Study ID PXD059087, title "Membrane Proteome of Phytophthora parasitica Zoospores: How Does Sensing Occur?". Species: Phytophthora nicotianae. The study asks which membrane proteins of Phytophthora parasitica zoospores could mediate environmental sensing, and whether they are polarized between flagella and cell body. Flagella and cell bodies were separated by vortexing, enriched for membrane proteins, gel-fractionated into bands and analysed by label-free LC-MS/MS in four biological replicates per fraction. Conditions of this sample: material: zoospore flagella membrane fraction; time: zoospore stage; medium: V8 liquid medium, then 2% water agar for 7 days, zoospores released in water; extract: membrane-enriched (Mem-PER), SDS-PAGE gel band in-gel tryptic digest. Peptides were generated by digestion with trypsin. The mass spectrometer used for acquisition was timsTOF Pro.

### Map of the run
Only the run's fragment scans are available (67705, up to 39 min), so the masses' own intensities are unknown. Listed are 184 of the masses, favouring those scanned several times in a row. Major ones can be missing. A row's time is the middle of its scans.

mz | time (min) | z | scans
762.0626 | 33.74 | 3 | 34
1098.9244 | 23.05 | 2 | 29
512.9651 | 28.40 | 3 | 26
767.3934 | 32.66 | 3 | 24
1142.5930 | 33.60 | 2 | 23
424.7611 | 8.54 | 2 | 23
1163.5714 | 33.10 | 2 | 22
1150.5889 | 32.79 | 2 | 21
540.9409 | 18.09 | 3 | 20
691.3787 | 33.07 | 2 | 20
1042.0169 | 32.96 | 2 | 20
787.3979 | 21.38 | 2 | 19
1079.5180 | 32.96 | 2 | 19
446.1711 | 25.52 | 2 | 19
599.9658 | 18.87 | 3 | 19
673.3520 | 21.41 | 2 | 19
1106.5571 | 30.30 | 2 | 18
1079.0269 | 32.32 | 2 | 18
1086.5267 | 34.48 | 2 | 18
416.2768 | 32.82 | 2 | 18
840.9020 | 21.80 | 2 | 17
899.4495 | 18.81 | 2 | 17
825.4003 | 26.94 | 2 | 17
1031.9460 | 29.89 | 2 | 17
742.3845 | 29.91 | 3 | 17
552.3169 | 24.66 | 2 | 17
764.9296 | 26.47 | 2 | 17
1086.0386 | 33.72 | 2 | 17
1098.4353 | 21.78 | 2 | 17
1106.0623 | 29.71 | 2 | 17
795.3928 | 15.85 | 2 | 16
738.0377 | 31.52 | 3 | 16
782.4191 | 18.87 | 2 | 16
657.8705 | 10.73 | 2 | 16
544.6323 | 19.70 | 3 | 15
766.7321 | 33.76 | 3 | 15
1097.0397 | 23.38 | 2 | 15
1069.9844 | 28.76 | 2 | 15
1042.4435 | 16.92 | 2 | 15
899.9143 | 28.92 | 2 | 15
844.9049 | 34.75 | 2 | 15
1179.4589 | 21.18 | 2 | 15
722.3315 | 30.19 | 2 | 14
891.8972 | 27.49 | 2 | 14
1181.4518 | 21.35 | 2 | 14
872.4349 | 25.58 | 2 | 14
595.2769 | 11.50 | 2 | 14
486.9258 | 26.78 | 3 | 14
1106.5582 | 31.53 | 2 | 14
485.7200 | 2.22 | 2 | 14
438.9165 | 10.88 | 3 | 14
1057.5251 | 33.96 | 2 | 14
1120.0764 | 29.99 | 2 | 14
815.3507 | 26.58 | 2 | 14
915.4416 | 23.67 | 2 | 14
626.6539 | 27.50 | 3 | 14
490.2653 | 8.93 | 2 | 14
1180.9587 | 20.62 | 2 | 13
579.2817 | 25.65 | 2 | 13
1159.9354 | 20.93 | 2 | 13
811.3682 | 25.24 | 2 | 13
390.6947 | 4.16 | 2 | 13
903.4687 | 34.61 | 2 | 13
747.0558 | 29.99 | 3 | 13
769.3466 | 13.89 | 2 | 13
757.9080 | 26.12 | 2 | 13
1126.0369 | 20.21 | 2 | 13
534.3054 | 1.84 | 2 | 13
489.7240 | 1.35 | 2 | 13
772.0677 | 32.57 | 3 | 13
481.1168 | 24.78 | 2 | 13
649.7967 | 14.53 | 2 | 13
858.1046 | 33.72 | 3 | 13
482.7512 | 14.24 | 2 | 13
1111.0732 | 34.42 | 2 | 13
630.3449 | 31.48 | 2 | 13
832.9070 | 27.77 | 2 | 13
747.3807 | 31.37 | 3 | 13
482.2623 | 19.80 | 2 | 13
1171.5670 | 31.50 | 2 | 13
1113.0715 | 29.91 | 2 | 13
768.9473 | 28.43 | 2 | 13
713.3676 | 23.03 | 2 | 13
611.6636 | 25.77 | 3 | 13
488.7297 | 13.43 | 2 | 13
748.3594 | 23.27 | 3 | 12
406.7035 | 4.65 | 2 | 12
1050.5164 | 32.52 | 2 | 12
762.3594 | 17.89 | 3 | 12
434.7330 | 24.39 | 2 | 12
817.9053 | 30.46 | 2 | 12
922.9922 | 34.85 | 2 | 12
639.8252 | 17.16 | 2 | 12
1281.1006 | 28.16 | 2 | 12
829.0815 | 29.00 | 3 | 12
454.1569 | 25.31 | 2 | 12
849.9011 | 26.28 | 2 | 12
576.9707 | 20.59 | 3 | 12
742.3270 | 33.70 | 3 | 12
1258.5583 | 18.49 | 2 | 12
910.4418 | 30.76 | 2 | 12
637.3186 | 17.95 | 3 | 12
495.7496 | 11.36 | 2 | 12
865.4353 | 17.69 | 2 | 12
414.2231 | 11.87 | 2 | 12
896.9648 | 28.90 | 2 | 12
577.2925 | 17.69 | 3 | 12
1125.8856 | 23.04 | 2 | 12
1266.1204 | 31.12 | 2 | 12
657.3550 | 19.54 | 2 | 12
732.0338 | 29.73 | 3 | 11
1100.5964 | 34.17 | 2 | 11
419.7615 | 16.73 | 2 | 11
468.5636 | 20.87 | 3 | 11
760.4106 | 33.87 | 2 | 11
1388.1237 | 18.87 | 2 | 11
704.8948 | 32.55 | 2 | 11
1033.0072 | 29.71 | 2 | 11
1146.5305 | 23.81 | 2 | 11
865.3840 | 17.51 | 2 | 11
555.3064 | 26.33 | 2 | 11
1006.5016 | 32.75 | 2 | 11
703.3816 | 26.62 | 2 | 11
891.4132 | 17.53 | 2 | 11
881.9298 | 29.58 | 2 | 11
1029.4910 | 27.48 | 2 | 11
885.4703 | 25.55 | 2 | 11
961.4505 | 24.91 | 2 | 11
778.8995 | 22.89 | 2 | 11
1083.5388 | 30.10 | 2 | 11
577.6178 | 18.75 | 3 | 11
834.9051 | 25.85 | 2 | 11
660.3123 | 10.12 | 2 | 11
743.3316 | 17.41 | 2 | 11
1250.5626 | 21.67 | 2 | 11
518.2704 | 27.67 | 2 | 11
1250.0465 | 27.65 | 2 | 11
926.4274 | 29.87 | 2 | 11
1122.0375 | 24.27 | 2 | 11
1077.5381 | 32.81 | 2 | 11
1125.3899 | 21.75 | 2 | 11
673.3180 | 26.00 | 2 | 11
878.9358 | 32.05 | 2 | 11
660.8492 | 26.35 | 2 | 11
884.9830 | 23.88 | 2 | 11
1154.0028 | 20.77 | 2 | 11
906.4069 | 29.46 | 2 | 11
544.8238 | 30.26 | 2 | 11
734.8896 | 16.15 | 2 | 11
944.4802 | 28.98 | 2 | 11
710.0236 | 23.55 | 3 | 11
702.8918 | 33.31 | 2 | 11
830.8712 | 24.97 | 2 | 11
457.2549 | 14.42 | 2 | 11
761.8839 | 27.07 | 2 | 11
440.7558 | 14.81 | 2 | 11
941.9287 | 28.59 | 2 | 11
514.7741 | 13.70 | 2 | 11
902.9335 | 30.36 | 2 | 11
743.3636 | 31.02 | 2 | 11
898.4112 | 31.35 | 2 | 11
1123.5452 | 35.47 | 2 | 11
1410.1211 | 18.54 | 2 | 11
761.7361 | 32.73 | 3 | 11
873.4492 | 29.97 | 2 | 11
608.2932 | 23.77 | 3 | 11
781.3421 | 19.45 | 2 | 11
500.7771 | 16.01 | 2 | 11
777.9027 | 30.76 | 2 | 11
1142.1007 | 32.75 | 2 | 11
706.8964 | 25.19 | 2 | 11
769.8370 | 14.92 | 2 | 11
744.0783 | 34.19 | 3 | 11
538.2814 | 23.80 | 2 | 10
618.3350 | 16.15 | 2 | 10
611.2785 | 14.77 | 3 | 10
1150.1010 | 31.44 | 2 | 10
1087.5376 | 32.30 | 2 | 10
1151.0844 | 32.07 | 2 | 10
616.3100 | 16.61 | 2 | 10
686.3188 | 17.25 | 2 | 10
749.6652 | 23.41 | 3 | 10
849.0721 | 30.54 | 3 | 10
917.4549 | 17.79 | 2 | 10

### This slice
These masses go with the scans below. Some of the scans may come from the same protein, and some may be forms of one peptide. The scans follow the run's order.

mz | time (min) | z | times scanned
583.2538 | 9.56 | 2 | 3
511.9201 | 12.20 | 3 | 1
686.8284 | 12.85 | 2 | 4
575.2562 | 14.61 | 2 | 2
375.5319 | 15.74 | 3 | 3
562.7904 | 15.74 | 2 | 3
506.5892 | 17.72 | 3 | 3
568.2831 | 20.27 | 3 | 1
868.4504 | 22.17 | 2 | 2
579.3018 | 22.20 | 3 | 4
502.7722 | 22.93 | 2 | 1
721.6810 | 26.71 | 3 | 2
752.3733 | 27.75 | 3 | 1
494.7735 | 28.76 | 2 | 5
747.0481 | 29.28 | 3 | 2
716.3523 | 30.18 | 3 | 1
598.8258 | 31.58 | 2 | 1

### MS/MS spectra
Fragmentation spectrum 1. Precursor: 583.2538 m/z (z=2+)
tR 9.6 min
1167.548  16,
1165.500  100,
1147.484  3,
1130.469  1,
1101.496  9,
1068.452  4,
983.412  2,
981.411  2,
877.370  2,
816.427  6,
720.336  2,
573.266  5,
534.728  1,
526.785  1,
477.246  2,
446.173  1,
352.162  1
Peak identities:
352.162 y6-17^2+
446.173 b4
534.728 y9^2+
573.266 y5
720.336 y6
981.411 y8
1068.452 y9
1165.500 p
Best match: PSNM(ox)FGPEDR
How sure: good

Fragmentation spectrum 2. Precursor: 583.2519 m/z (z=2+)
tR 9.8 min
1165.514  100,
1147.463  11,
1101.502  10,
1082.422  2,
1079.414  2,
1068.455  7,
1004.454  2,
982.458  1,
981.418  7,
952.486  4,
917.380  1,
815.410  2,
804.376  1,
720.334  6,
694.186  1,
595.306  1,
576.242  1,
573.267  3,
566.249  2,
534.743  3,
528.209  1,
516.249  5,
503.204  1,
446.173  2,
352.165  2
Same precursor as scan 1 and at about the same time. The peaks in common include that scan's b4, y5, y6, y8 and y9.
Peak identities:
352.165 y6-17^2+
446.173 b4
516.249 y4
573.267 y5
720.334 y6
981.418 y8
1004.454 y9-64
1068.455 y9
Best match: PSNM(ox)FGPEDR
How sure: firm

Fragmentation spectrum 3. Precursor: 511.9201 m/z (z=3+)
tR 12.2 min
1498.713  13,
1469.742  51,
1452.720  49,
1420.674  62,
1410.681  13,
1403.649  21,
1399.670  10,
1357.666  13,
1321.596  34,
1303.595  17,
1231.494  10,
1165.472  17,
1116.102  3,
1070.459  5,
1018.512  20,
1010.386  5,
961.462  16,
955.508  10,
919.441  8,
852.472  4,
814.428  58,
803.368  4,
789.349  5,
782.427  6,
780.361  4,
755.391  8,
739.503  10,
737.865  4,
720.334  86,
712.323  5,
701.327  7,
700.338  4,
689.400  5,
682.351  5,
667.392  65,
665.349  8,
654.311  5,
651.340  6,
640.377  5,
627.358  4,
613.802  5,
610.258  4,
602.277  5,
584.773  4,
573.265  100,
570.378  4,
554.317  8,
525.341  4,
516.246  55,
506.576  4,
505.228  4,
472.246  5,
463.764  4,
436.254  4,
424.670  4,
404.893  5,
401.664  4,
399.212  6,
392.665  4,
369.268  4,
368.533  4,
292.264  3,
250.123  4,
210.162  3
Compared with scan 1, the neutral mass is about 368.25 Da heavier. Recurring here: scan 1's y5 and y6. Shifted by that mass: that scan's b4 to 814.428 (b7 here).
Peak identities:
369.268 b3
472.246 b8-18^2+
516.246 y4
573.265 y5
613.802 b11-18^2+
667.392 b6
720.334 y6
803.368 y7-64
814.428 b7
1018.512 b9
1303.595 y11-18
1321.596 y11
1403.649 y12-17
1420.674 y12
Best match: IVRPSNM(ox)FGPEDR
How sure: firm

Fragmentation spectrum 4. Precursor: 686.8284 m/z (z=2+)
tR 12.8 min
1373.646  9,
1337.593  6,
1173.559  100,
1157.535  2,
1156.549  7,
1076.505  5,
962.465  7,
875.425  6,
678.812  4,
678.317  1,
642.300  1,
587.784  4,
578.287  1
Peak identities:
642.300 y12-18^2+
678.317 p-17^2+
875.425 y8
962.465 y9
1076.505 y10
1156.549 y11-17
1173.559 y11
Best match: AQPNSPSEWAASK
How sure: good

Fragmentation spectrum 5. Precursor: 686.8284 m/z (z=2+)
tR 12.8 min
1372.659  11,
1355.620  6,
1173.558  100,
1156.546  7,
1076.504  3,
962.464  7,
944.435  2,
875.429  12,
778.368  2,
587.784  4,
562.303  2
The same precursor as scan 4 and at about the same time. Recurring here: scan 4's y8, y9, y10 and y11.
Peak identities:
562.303 y5
778.368 y7
875.429 y8
962.464 y9
1076.504 y10
1173.558 y11
1372.659 p
Best match: AQPNSPSEWAASK
How sure: firm

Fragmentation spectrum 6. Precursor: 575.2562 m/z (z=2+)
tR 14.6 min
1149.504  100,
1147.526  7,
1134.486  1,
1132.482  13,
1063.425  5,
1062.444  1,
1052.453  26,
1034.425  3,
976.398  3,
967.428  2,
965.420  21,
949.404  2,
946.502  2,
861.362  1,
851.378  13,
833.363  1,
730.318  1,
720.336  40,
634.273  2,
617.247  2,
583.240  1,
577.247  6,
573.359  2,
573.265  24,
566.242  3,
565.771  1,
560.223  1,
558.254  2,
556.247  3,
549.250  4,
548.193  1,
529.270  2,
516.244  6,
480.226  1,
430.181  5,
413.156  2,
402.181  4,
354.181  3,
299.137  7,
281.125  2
Relative to scan 2, the neutral mass is about 15.99 Da lighter. Recurring here: scan 2's y4, y5 and y6. Moved by the same mass: that scan's b4 to 430.181, y8 to 965.420, y9 to 1052.453.
Peak identities:
281.125 b3-18
299.137 b3
402.181 a4
413.156 b4-17
430.181 b4
516.244 y4
549.250 a5
560.223 b5-17
573.265 y5
577.247 b5
617.247 b6-17
634.273 b6
720.336 y6
833.363 y7-18
851.378 y7
965.420 y8
1052.453 y9
1149.504 p
Best match: PSNMFGPEDR
How sure: firm

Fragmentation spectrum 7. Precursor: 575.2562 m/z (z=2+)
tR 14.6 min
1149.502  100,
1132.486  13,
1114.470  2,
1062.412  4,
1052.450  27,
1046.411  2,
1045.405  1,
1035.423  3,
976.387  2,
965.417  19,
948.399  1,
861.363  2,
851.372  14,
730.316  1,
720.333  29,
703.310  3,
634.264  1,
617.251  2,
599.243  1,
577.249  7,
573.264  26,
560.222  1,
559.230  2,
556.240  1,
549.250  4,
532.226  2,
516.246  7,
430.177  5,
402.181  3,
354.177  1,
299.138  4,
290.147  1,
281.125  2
Same precursor as scan 6 and at about the same time. Recurring here: scan 6's b5, b6, y4, y5, y6, y7, y8 and y9.
Peak identities:
281.125 b3-18
290.147 y2
299.138 b3
402.181 a4
430.177 b4
516.246 y4
549.250 a5
556.240 y5-17
559.230 b5-18
560.222 b5-17
573.264 y5
577.249 b5
634.264 b6
703.310 y6-17
720.333 y6
851.372 y7
948.399 y8-17
965.417 y8
1035.423 y9-17
1052.450 y9
1149.502 p
Best match: PSNMFGPEDR
How sure: firm

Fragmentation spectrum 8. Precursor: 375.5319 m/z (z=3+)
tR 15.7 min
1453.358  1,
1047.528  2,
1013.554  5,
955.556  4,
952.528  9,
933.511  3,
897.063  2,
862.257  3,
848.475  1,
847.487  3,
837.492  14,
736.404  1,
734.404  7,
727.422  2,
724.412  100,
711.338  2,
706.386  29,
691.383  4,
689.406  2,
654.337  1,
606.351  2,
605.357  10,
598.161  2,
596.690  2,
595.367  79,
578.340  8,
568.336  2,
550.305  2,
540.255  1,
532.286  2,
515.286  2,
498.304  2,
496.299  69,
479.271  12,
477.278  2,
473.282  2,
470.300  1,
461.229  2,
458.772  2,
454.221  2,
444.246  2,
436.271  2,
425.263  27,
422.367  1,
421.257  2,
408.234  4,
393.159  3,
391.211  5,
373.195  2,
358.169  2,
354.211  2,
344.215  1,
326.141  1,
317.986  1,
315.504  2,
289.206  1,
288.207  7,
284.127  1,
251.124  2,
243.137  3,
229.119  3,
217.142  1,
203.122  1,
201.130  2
Peak identities:
229.119 internal DL
243.137 internal LE
288.207 y2
408.234 y3-17
421.257 internal VAHL
425.263 y3
479.271 y4-17
496.299 y4
578.340 y5-17
595.367 y5
706.386 y6-18
724.412 y6
837.492 y7
952.528 y8
Best match: GDDLEVAHLR
How sure: firm

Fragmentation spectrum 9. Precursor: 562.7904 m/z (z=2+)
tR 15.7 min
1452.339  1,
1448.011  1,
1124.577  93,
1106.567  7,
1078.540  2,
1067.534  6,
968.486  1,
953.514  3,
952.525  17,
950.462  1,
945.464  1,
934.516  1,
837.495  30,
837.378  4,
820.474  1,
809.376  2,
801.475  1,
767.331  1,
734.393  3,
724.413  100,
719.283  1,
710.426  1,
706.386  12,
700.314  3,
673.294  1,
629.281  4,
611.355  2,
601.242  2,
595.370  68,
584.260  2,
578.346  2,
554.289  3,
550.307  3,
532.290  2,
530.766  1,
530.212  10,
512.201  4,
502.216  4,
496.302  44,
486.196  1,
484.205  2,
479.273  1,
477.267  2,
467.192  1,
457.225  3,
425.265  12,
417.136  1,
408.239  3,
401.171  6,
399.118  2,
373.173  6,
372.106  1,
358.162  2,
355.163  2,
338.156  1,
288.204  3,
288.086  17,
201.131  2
Same neutral mass as scan 8, at another charge and at about the same time. Shared peaks include scan 8's y2, y3, y4, y5, y6, y7 and y8.
Peak identities:
288.086 b3
288.204 y2
358.162 internal DLE
373.173 a4
401.171 b4
408.239 y3-17
425.265 y3
479.273 y4-17
496.302 y4
502.216 a5
512.201 b5-18
530.212 b5
578.346 y5-17
595.370 y5
629.281 b6
700.314 b7
724.413 y6
820.474 y7-17
837.378 b8
837.495 y7
934.516 y8-18
950.462 b9
952.525 y8
1124.577 p
Best match: GDDLEVAHLR
How sure: firm

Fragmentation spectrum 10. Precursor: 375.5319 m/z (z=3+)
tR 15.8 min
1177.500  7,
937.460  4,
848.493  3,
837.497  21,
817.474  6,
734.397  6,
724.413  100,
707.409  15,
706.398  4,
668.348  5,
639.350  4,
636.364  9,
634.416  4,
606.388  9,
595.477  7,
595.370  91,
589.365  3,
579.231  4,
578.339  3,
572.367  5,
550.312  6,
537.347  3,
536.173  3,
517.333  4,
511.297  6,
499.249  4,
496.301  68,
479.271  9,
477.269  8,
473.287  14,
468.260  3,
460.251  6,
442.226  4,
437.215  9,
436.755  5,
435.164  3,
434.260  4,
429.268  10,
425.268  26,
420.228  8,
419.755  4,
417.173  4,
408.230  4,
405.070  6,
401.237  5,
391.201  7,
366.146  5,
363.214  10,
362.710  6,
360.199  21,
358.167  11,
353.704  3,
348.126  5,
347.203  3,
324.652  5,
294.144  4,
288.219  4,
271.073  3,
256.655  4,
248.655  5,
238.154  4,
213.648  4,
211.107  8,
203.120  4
Same precursor as scan 8 and at about the same time. The peaks in common include scan 8's y3, y4, y5, y6 and y7.
Peak identities:
248.655 y4^2+
353.704 y6-18^2+
362.710 y6^2+
425.268 y3
437.215 internal EVAH
479.271 y4-17
496.301 y4
578.339 y5-17
595.370 y5
706.398 y6-18
724.413 y6
837.497 y7
Best match: GDDLEVAHLR
How sure: firm

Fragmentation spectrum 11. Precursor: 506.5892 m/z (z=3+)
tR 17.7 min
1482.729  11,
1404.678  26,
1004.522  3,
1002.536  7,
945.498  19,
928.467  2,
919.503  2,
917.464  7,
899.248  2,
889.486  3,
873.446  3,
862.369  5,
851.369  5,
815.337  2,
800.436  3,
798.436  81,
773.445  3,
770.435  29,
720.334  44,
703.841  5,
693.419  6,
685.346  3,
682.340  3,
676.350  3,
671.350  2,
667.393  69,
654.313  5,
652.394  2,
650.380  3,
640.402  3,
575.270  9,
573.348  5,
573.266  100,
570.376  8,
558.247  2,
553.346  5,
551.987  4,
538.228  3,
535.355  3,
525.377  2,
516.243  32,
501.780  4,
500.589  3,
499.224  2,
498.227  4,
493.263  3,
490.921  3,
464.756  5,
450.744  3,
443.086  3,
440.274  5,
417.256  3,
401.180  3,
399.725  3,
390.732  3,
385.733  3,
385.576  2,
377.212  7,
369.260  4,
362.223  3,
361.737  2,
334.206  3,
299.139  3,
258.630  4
Relative to scan 3, this peptide measures about 15.99 Da lighter. Shared peaks include that scan's b3, b6, y4, y5 and y6. Moved by the same mass: that scan's b7 to 798.436, b9 to 1002.536, y12 to 1404.678.
Peak identities:
299.139 internal PSN
369.260 b3
399.725 b7^2+
401.180 y3-18
498.227 y4-18
499.224 y4-17
500.589 p-18^3+
516.243 y4
553.346 b5
573.266 y5
667.393 b6
720.334 y6
770.435 a7
798.436 b7
851.369 y7
928.467 b8-17
945.498 b8
1002.536 b9
1404.678 y12
Best match: IVRPSNMFGPEDR
How sure: firm

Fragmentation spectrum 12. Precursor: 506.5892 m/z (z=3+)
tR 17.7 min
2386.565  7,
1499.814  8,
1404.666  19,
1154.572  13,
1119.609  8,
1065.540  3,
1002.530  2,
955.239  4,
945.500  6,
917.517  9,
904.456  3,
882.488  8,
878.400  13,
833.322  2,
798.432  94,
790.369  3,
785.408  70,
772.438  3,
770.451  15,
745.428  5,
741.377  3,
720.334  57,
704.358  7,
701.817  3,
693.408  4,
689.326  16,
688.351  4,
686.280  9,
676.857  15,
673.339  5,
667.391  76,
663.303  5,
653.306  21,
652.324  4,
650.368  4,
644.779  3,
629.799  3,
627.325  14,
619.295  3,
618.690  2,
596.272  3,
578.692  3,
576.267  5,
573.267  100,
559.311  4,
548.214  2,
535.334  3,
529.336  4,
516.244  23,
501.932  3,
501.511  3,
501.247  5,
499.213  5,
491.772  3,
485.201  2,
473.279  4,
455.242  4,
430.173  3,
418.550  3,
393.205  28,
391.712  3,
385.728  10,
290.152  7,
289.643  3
The same precursor as scan 11 and at about the same time. Shared peaks include that scan's b6, b7, b8, b9, y4, y5, y6 and y12.
Peak identities:
499.213 y4-17
516.244 y4
535.334 b5-18
573.267 y5
650.368 b6-17
653.306 y11^2+
667.391 b6
720.334 y6
798.432 b7
945.500 b8
1002.530 b9
1404.666 y12
Best match: IVRPSNMFGPEDR
How sure: firm

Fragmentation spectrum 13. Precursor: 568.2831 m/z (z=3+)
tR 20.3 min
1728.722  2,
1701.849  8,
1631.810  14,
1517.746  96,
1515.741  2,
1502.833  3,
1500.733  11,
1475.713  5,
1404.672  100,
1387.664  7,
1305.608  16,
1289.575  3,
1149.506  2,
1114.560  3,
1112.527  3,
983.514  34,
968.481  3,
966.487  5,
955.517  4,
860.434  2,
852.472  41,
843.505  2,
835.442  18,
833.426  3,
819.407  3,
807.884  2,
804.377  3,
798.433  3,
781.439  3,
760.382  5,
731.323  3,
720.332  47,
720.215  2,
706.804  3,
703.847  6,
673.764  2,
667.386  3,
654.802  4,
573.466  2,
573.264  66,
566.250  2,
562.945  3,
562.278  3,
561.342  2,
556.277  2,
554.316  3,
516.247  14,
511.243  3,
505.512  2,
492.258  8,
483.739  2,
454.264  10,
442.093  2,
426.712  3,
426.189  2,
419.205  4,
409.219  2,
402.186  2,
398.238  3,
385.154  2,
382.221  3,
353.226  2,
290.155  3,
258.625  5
Against scan 11, the neutral mass is about 185.08 Da heavier. The peaks in common include that scan's y4, y5, y6 and y12. Moved by the same mass, divided by the ion's charge: scan 11's b6 to 852.472 (b8 here), b7 to 983.514 (b9 here), b7^2+ to 492.258 (b9^2+ here).
Peak identities:
258.625 y4^2+
398.238 b4
426.189 y7^2+
483.739 b9-17^2+
492.258 b9^2+
516.247 y4
562.278 p-18^3+
566.250 y10-18^2+
573.264 y5
720.332 y6
807.884 y14-17^2+
835.442 b8-17
852.472 b8
955.517 a9
966.487 b9-17
983.514 b9
1149.506 y10
1305.608 y11
1387.664 y12-17
1404.672 y12
1500.733 y13-17
1517.746 y13
1631.810 y14
Best match: ANIVRPSNMFGPEDR
How sure: firm

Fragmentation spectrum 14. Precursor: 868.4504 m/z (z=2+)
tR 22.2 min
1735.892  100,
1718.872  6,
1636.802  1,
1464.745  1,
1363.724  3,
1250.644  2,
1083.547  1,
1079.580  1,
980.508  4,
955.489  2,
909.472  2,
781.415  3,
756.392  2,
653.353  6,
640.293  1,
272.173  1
Peak identities:
272.173 y2
640.293 b7-17
653.353 y5
756.392 b8
781.415 y6
909.472 y7
955.489 b10
980.508 y8
1079.580 y9
1083.547 b11
1250.644 y11
1363.724 y12
1735.892 p
Best match: VSADLGNVAQQPFHPR
How sure: firm

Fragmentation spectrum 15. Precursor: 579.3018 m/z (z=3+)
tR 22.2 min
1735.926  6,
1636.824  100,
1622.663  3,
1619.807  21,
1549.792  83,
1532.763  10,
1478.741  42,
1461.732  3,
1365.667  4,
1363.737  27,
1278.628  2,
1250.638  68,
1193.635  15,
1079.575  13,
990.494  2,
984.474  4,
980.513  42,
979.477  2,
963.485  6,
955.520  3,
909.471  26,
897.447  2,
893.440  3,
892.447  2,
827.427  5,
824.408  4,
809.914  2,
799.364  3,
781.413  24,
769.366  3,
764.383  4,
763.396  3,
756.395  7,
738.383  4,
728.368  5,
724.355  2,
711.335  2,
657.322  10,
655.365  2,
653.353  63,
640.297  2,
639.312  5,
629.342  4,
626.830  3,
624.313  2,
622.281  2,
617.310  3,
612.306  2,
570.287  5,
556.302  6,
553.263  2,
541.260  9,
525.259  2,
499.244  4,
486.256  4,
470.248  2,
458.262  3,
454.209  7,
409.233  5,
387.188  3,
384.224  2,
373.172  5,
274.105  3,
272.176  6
Same neutral mass as scan 14, at another charge and at about the same time. The peaks in common include that scan's y2, y5, y6, y7, y8, y9, y11 and y12.
Peak identities:
272.176 y2
274.105 internal SAD
373.172 b4
384.224 internal LGNV
387.188 internal SADL
409.233 y3
458.262 a5
486.256 b5
525.259 b6-18
556.302 y4
617.310 y11-17^2+
639.312 b7-18
640.297 b7-17
653.353 y5
657.322 b7
724.355 b14-17^2+
738.383 b8-18
756.395 b8
764.383 y6-17
781.413 y6
809.914 y15-18^2+
827.427 b9
892.447 y7-17
909.471 y7
963.485 y8-17
980.513 y8
1079.575 y9
1193.635 y10
1250.638 y11
1363.737 y12
1461.732 y13-17
1478.741 y13
1532.763 y14-17
1549.792 y14
1619.807 y15-17
1636.824 y15
Best match: VSADLGNVAQQPFHPR
How sure: firm

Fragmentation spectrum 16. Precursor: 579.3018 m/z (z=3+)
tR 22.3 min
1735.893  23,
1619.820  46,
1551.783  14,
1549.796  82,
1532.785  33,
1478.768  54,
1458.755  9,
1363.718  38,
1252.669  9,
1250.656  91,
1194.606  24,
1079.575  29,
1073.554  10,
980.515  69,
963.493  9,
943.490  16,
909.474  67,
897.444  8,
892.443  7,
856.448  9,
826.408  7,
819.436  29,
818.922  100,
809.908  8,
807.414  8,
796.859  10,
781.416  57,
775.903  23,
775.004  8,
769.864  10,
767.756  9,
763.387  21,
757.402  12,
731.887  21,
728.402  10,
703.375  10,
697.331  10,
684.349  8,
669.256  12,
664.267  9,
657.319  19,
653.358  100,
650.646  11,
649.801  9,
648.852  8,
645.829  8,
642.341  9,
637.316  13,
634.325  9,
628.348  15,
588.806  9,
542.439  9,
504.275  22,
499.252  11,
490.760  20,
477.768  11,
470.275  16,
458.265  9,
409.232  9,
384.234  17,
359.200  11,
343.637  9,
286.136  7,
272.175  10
The same precursor as scan 15 and at about the same time. Shared peaks include that scan's y6, y7, y8, y9, y11, y12, y13 and y14.
Peak identities:
272.175 y2
409.232 y3
490.760 y8^2+
588.806 y10-17^2+
653.358 y5
657.319 b7
781.416 y6
809.908 y15-18^2+
818.922 y15^2+
892.443 y7-17
909.474 y7
963.493 y8-17
980.515 y8
1079.575 y9
1250.656 y11
1363.718 y12
1478.768 y13
1532.785 y14-17
1549.796 y14
1619.820 y15-17
1735.893 p
Best match: VSADLGNVAQQPFHPR
How sure: firm

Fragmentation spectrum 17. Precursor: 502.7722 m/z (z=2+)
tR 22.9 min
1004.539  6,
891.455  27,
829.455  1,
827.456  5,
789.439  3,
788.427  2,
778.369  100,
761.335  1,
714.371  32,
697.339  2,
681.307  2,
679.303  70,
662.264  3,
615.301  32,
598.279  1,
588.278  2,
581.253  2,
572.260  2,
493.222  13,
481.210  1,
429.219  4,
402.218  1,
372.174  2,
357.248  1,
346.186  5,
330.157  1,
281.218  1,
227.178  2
Peak identities:
227.178 b2
346.186 y3
493.222 y4
615.301 y5-64
679.303 y5
714.371 y6-64
778.369 y6
827.456 y7-64
891.455 y7
1004.539 p
Best match: LLVWM(ox)GNR
How sure: firm

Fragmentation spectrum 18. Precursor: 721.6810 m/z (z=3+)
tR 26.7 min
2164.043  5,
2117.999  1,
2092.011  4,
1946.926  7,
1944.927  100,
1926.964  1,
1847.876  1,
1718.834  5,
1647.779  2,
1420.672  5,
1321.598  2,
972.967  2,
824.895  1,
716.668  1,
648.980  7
Peak identities:
648.980 y17^3+
972.967 y17^2+
1321.598 y11
1420.672 y12
1718.834 y15
1847.876 y16
1944.927 y17
2092.011 y18
Best match: AFPEANIVRPSNM(ox)FGPEDR
How sure: good

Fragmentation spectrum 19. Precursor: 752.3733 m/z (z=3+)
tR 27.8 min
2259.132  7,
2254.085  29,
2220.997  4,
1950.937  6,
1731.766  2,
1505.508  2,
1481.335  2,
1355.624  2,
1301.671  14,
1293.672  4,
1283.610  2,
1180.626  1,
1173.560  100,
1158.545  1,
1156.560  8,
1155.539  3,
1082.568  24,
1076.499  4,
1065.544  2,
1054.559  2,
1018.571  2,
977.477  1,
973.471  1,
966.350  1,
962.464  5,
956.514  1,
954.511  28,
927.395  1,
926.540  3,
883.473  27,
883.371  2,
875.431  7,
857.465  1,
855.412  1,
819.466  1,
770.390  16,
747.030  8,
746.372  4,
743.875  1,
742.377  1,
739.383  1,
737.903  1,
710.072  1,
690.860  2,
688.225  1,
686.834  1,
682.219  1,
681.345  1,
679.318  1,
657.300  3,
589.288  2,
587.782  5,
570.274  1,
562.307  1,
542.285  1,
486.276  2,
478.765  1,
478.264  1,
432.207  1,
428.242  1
Against scan 4, the neutral mass is about 882.46 Da heavier. The peaks in common include scan 4's y8, y9, y10 and y11.
Peak identities:
562.307 y5
570.274 b5
657.300 b6
686.834 y13^2+
690.860 b13^2+
739.383 b14^2+
746.372 p-18^3+
770.390 b7
875.431 y8
883.473 b8
954.511 b9
962.464 y9
1018.571 b10-64
1054.559 y20^2+
1065.544 b10-17
1076.499 y10
1082.568 b10
1155.539 y11-18
1173.560 y11
1283.610 y12-18
1293.672 b12
1355.624 y13-17
1950.937 b18
Best match: M(ox)VHVSSLLAQPNSPSEWAASK
How sure: firm

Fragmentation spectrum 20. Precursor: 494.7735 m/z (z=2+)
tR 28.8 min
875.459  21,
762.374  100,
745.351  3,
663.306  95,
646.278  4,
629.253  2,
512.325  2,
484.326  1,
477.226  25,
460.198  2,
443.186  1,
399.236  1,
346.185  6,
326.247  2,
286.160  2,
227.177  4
Compared with scan 17, the neutral mass is about 16.00 Da lighter. The peaks in common include that scan's b2 and y3. Moved by the same mass: that scan's y4 to 477.226, y5 to 663.306, y6 to 762.374, y7 to 875.459.
Peak identities:
227.177 b2
326.247 b3
346.185 y3
460.198 y4-17
477.226 y4
512.325 b4
646.278 y5-17
663.306 y5
745.351 y6-17
762.374 y6
875.459 y7
Best match: LLVWMGNR
How sure: firm

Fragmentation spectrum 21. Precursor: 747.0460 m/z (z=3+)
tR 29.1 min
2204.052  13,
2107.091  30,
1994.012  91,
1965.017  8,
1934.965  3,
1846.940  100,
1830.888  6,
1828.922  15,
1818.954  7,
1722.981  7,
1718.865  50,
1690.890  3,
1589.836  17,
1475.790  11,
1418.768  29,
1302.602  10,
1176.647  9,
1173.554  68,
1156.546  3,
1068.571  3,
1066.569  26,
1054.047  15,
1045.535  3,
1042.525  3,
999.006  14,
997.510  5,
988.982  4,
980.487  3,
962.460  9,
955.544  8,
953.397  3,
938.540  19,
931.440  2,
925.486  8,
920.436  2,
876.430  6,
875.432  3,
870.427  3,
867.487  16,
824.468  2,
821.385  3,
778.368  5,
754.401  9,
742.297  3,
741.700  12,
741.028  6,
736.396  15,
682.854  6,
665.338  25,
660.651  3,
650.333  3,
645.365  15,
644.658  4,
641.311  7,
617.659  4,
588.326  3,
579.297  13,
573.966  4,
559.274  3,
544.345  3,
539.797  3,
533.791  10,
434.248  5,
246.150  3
Relative to scan 19, the neutral mass is about 15.98 Da lighter. Shared peaks include scan 19's y8, y9 and y11. Moved by the same mass, divided by the ion's charge: that scan's b6 to 641.311, b7 to 754.401, b8 to 867.487, b10 to 1066.569, b13^2+ to 682.854.
Peak identities:
434.248 b8^2+
533.791 b10^2+
641.311 b6
682.854 b13^2+
741.028 p-18^3+
754.401 b7
778.368 y7
867.487 b8
875.432 y8
962.460 y9
1045.535 y20-18^2+
1066.569 b10
1156.546 y11-17
1173.554 y11
1934.965 b18
Best match: MVHVSSLLAQPNSPSEWAASK
How sure: good

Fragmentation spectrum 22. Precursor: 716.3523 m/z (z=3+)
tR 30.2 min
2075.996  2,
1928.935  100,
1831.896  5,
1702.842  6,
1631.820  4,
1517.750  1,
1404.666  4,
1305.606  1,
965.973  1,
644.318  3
Against scan 18, the neutral mass is about 15.99 Da lighter. Moved by the same mass: that scan's y11 to 1305.606, y12 to 1404.666, y15 to 1702.842, y16 to 1831.896, y17 to 1928.935.
Peak identities:
1305.606 y11
1404.666 y12
1517.750 y13
1631.820 b15
1702.842 y15
1831.896 y16
1928.935 y17
2075.996 y18
Best match: AFPEANIVRPSNMFGPEDR
How sure: good

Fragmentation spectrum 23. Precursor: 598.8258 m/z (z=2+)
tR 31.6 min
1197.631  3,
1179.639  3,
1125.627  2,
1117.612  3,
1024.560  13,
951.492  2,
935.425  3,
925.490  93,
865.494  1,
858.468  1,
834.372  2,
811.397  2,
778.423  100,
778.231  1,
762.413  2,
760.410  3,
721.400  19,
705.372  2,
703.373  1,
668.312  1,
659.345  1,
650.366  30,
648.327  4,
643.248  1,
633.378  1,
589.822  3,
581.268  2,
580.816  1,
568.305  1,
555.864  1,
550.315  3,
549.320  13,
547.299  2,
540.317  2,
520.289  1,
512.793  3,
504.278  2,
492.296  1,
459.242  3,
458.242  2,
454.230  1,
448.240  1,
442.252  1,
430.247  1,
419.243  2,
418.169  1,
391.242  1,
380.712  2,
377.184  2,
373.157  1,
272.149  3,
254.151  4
Peak identities:
254.151 b3-18
377.184 internal FGAT
380.712 y8-18^2+
458.242 b5-18
492.296 y4
504.278 y10-17^2+
549.320 y5
589.822 p-18^2+
648.327 b7
650.366 y6
721.400 y7
760.410 y8-18
778.423 y8
925.490 y9
1024.560 y10
1125.627 y11
Best match: ATVFGATGFLGR
How sure: firm

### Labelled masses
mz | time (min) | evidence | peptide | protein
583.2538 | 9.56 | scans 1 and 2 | PSNM(ox)FGPEDR | NAD-dependent epimerase/dehydratase domain-containing protein (W2JCI6)
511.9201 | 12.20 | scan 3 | IVRPSNM(ox)FGPEDR | NAD-dependent epimerase/dehydratase domain-containing protein (W2JCI6)
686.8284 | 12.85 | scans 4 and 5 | AQPNSPSEWAASK | NAD-dependent epimerase/dehydratase domain-containing protein (W2JCI6)
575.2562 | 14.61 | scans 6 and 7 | PSNMFGPEDR | NAD-dependent epimerase/dehydratase domain-containing protein (W2JCI6)
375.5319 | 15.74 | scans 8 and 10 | GDDLEVAHLR | NAD-dependent epimerase/dehydratase domain-containing protein (W2JCI6)
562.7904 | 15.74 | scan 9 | GDDLEVAHLR | NAD-dependent epimerase/dehydratase domain-containing protein (W2JCI6)
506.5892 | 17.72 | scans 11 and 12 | IVRPSNMFGPEDR | NAD-dependent epimerase/dehydratase domain-containing protein (W2JCI6)
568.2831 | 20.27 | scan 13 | ANIVRPSNMFGPEDR | NAD-dependent epimerase/dehydratase domain-containing protein (W2JCI6)
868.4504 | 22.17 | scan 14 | VSADLGNVAQQPFHPR | NAD-dependent epimerase/dehydratase domain-containing protein (W2JCI6)
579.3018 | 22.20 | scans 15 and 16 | VSADLGNVAQQPFHPR | NAD-dependent epimerase/dehydratase domain-containing protein (W2JCI6)
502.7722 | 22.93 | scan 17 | LLVWM(ox)GNR | NAD-dependent epimerase/dehydratase domain-containing protein (W2JCI6)
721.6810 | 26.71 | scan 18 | AFPEANIVRPSNM(ox)FGPEDR | NAD-dependent epimerase/dehydratase domain-containing protein (W2JCI6)
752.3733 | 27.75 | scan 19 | M(ox)VHVSSLLAQPNSPSEWAASK | NAD-dependent epimerase/dehydratase domain-containing protein (W2JCI6)
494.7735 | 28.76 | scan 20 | LLVWMGNR | NAD-dependent epimerase/dehydratase domain-containing protein (W2JCI6)
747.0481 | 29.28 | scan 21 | MVHVSSLLAQPNSPSEWAASK | NAD-dependent epimerase/dehydratase domain-containing protein (W2JCI6)
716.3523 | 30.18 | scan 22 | AFPEANIVRPSNMFGPEDR | NAD-dependent epimerase/dehydratase domain-containing protein (W2JCI6)
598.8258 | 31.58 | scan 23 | ATVFGATGFLGR | NAD-dependent epimerase/dehydratase domain-containing protein (W2JCI6)

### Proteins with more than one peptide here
- Scans 1, 2, 3, 4, 5, 6, 7, 8, 9, 10, 11, 12, 13, 14, 15, 16, 17, 18, 19, 20, 21, 22 and 23: 10 peptides of NAD-dependent epimerase/dehydratase domain-containing protein (L914_06019, W2JCI6). These scans cover residues 61-72, 91-116, 176-196 and 206-232 of its 379 residues.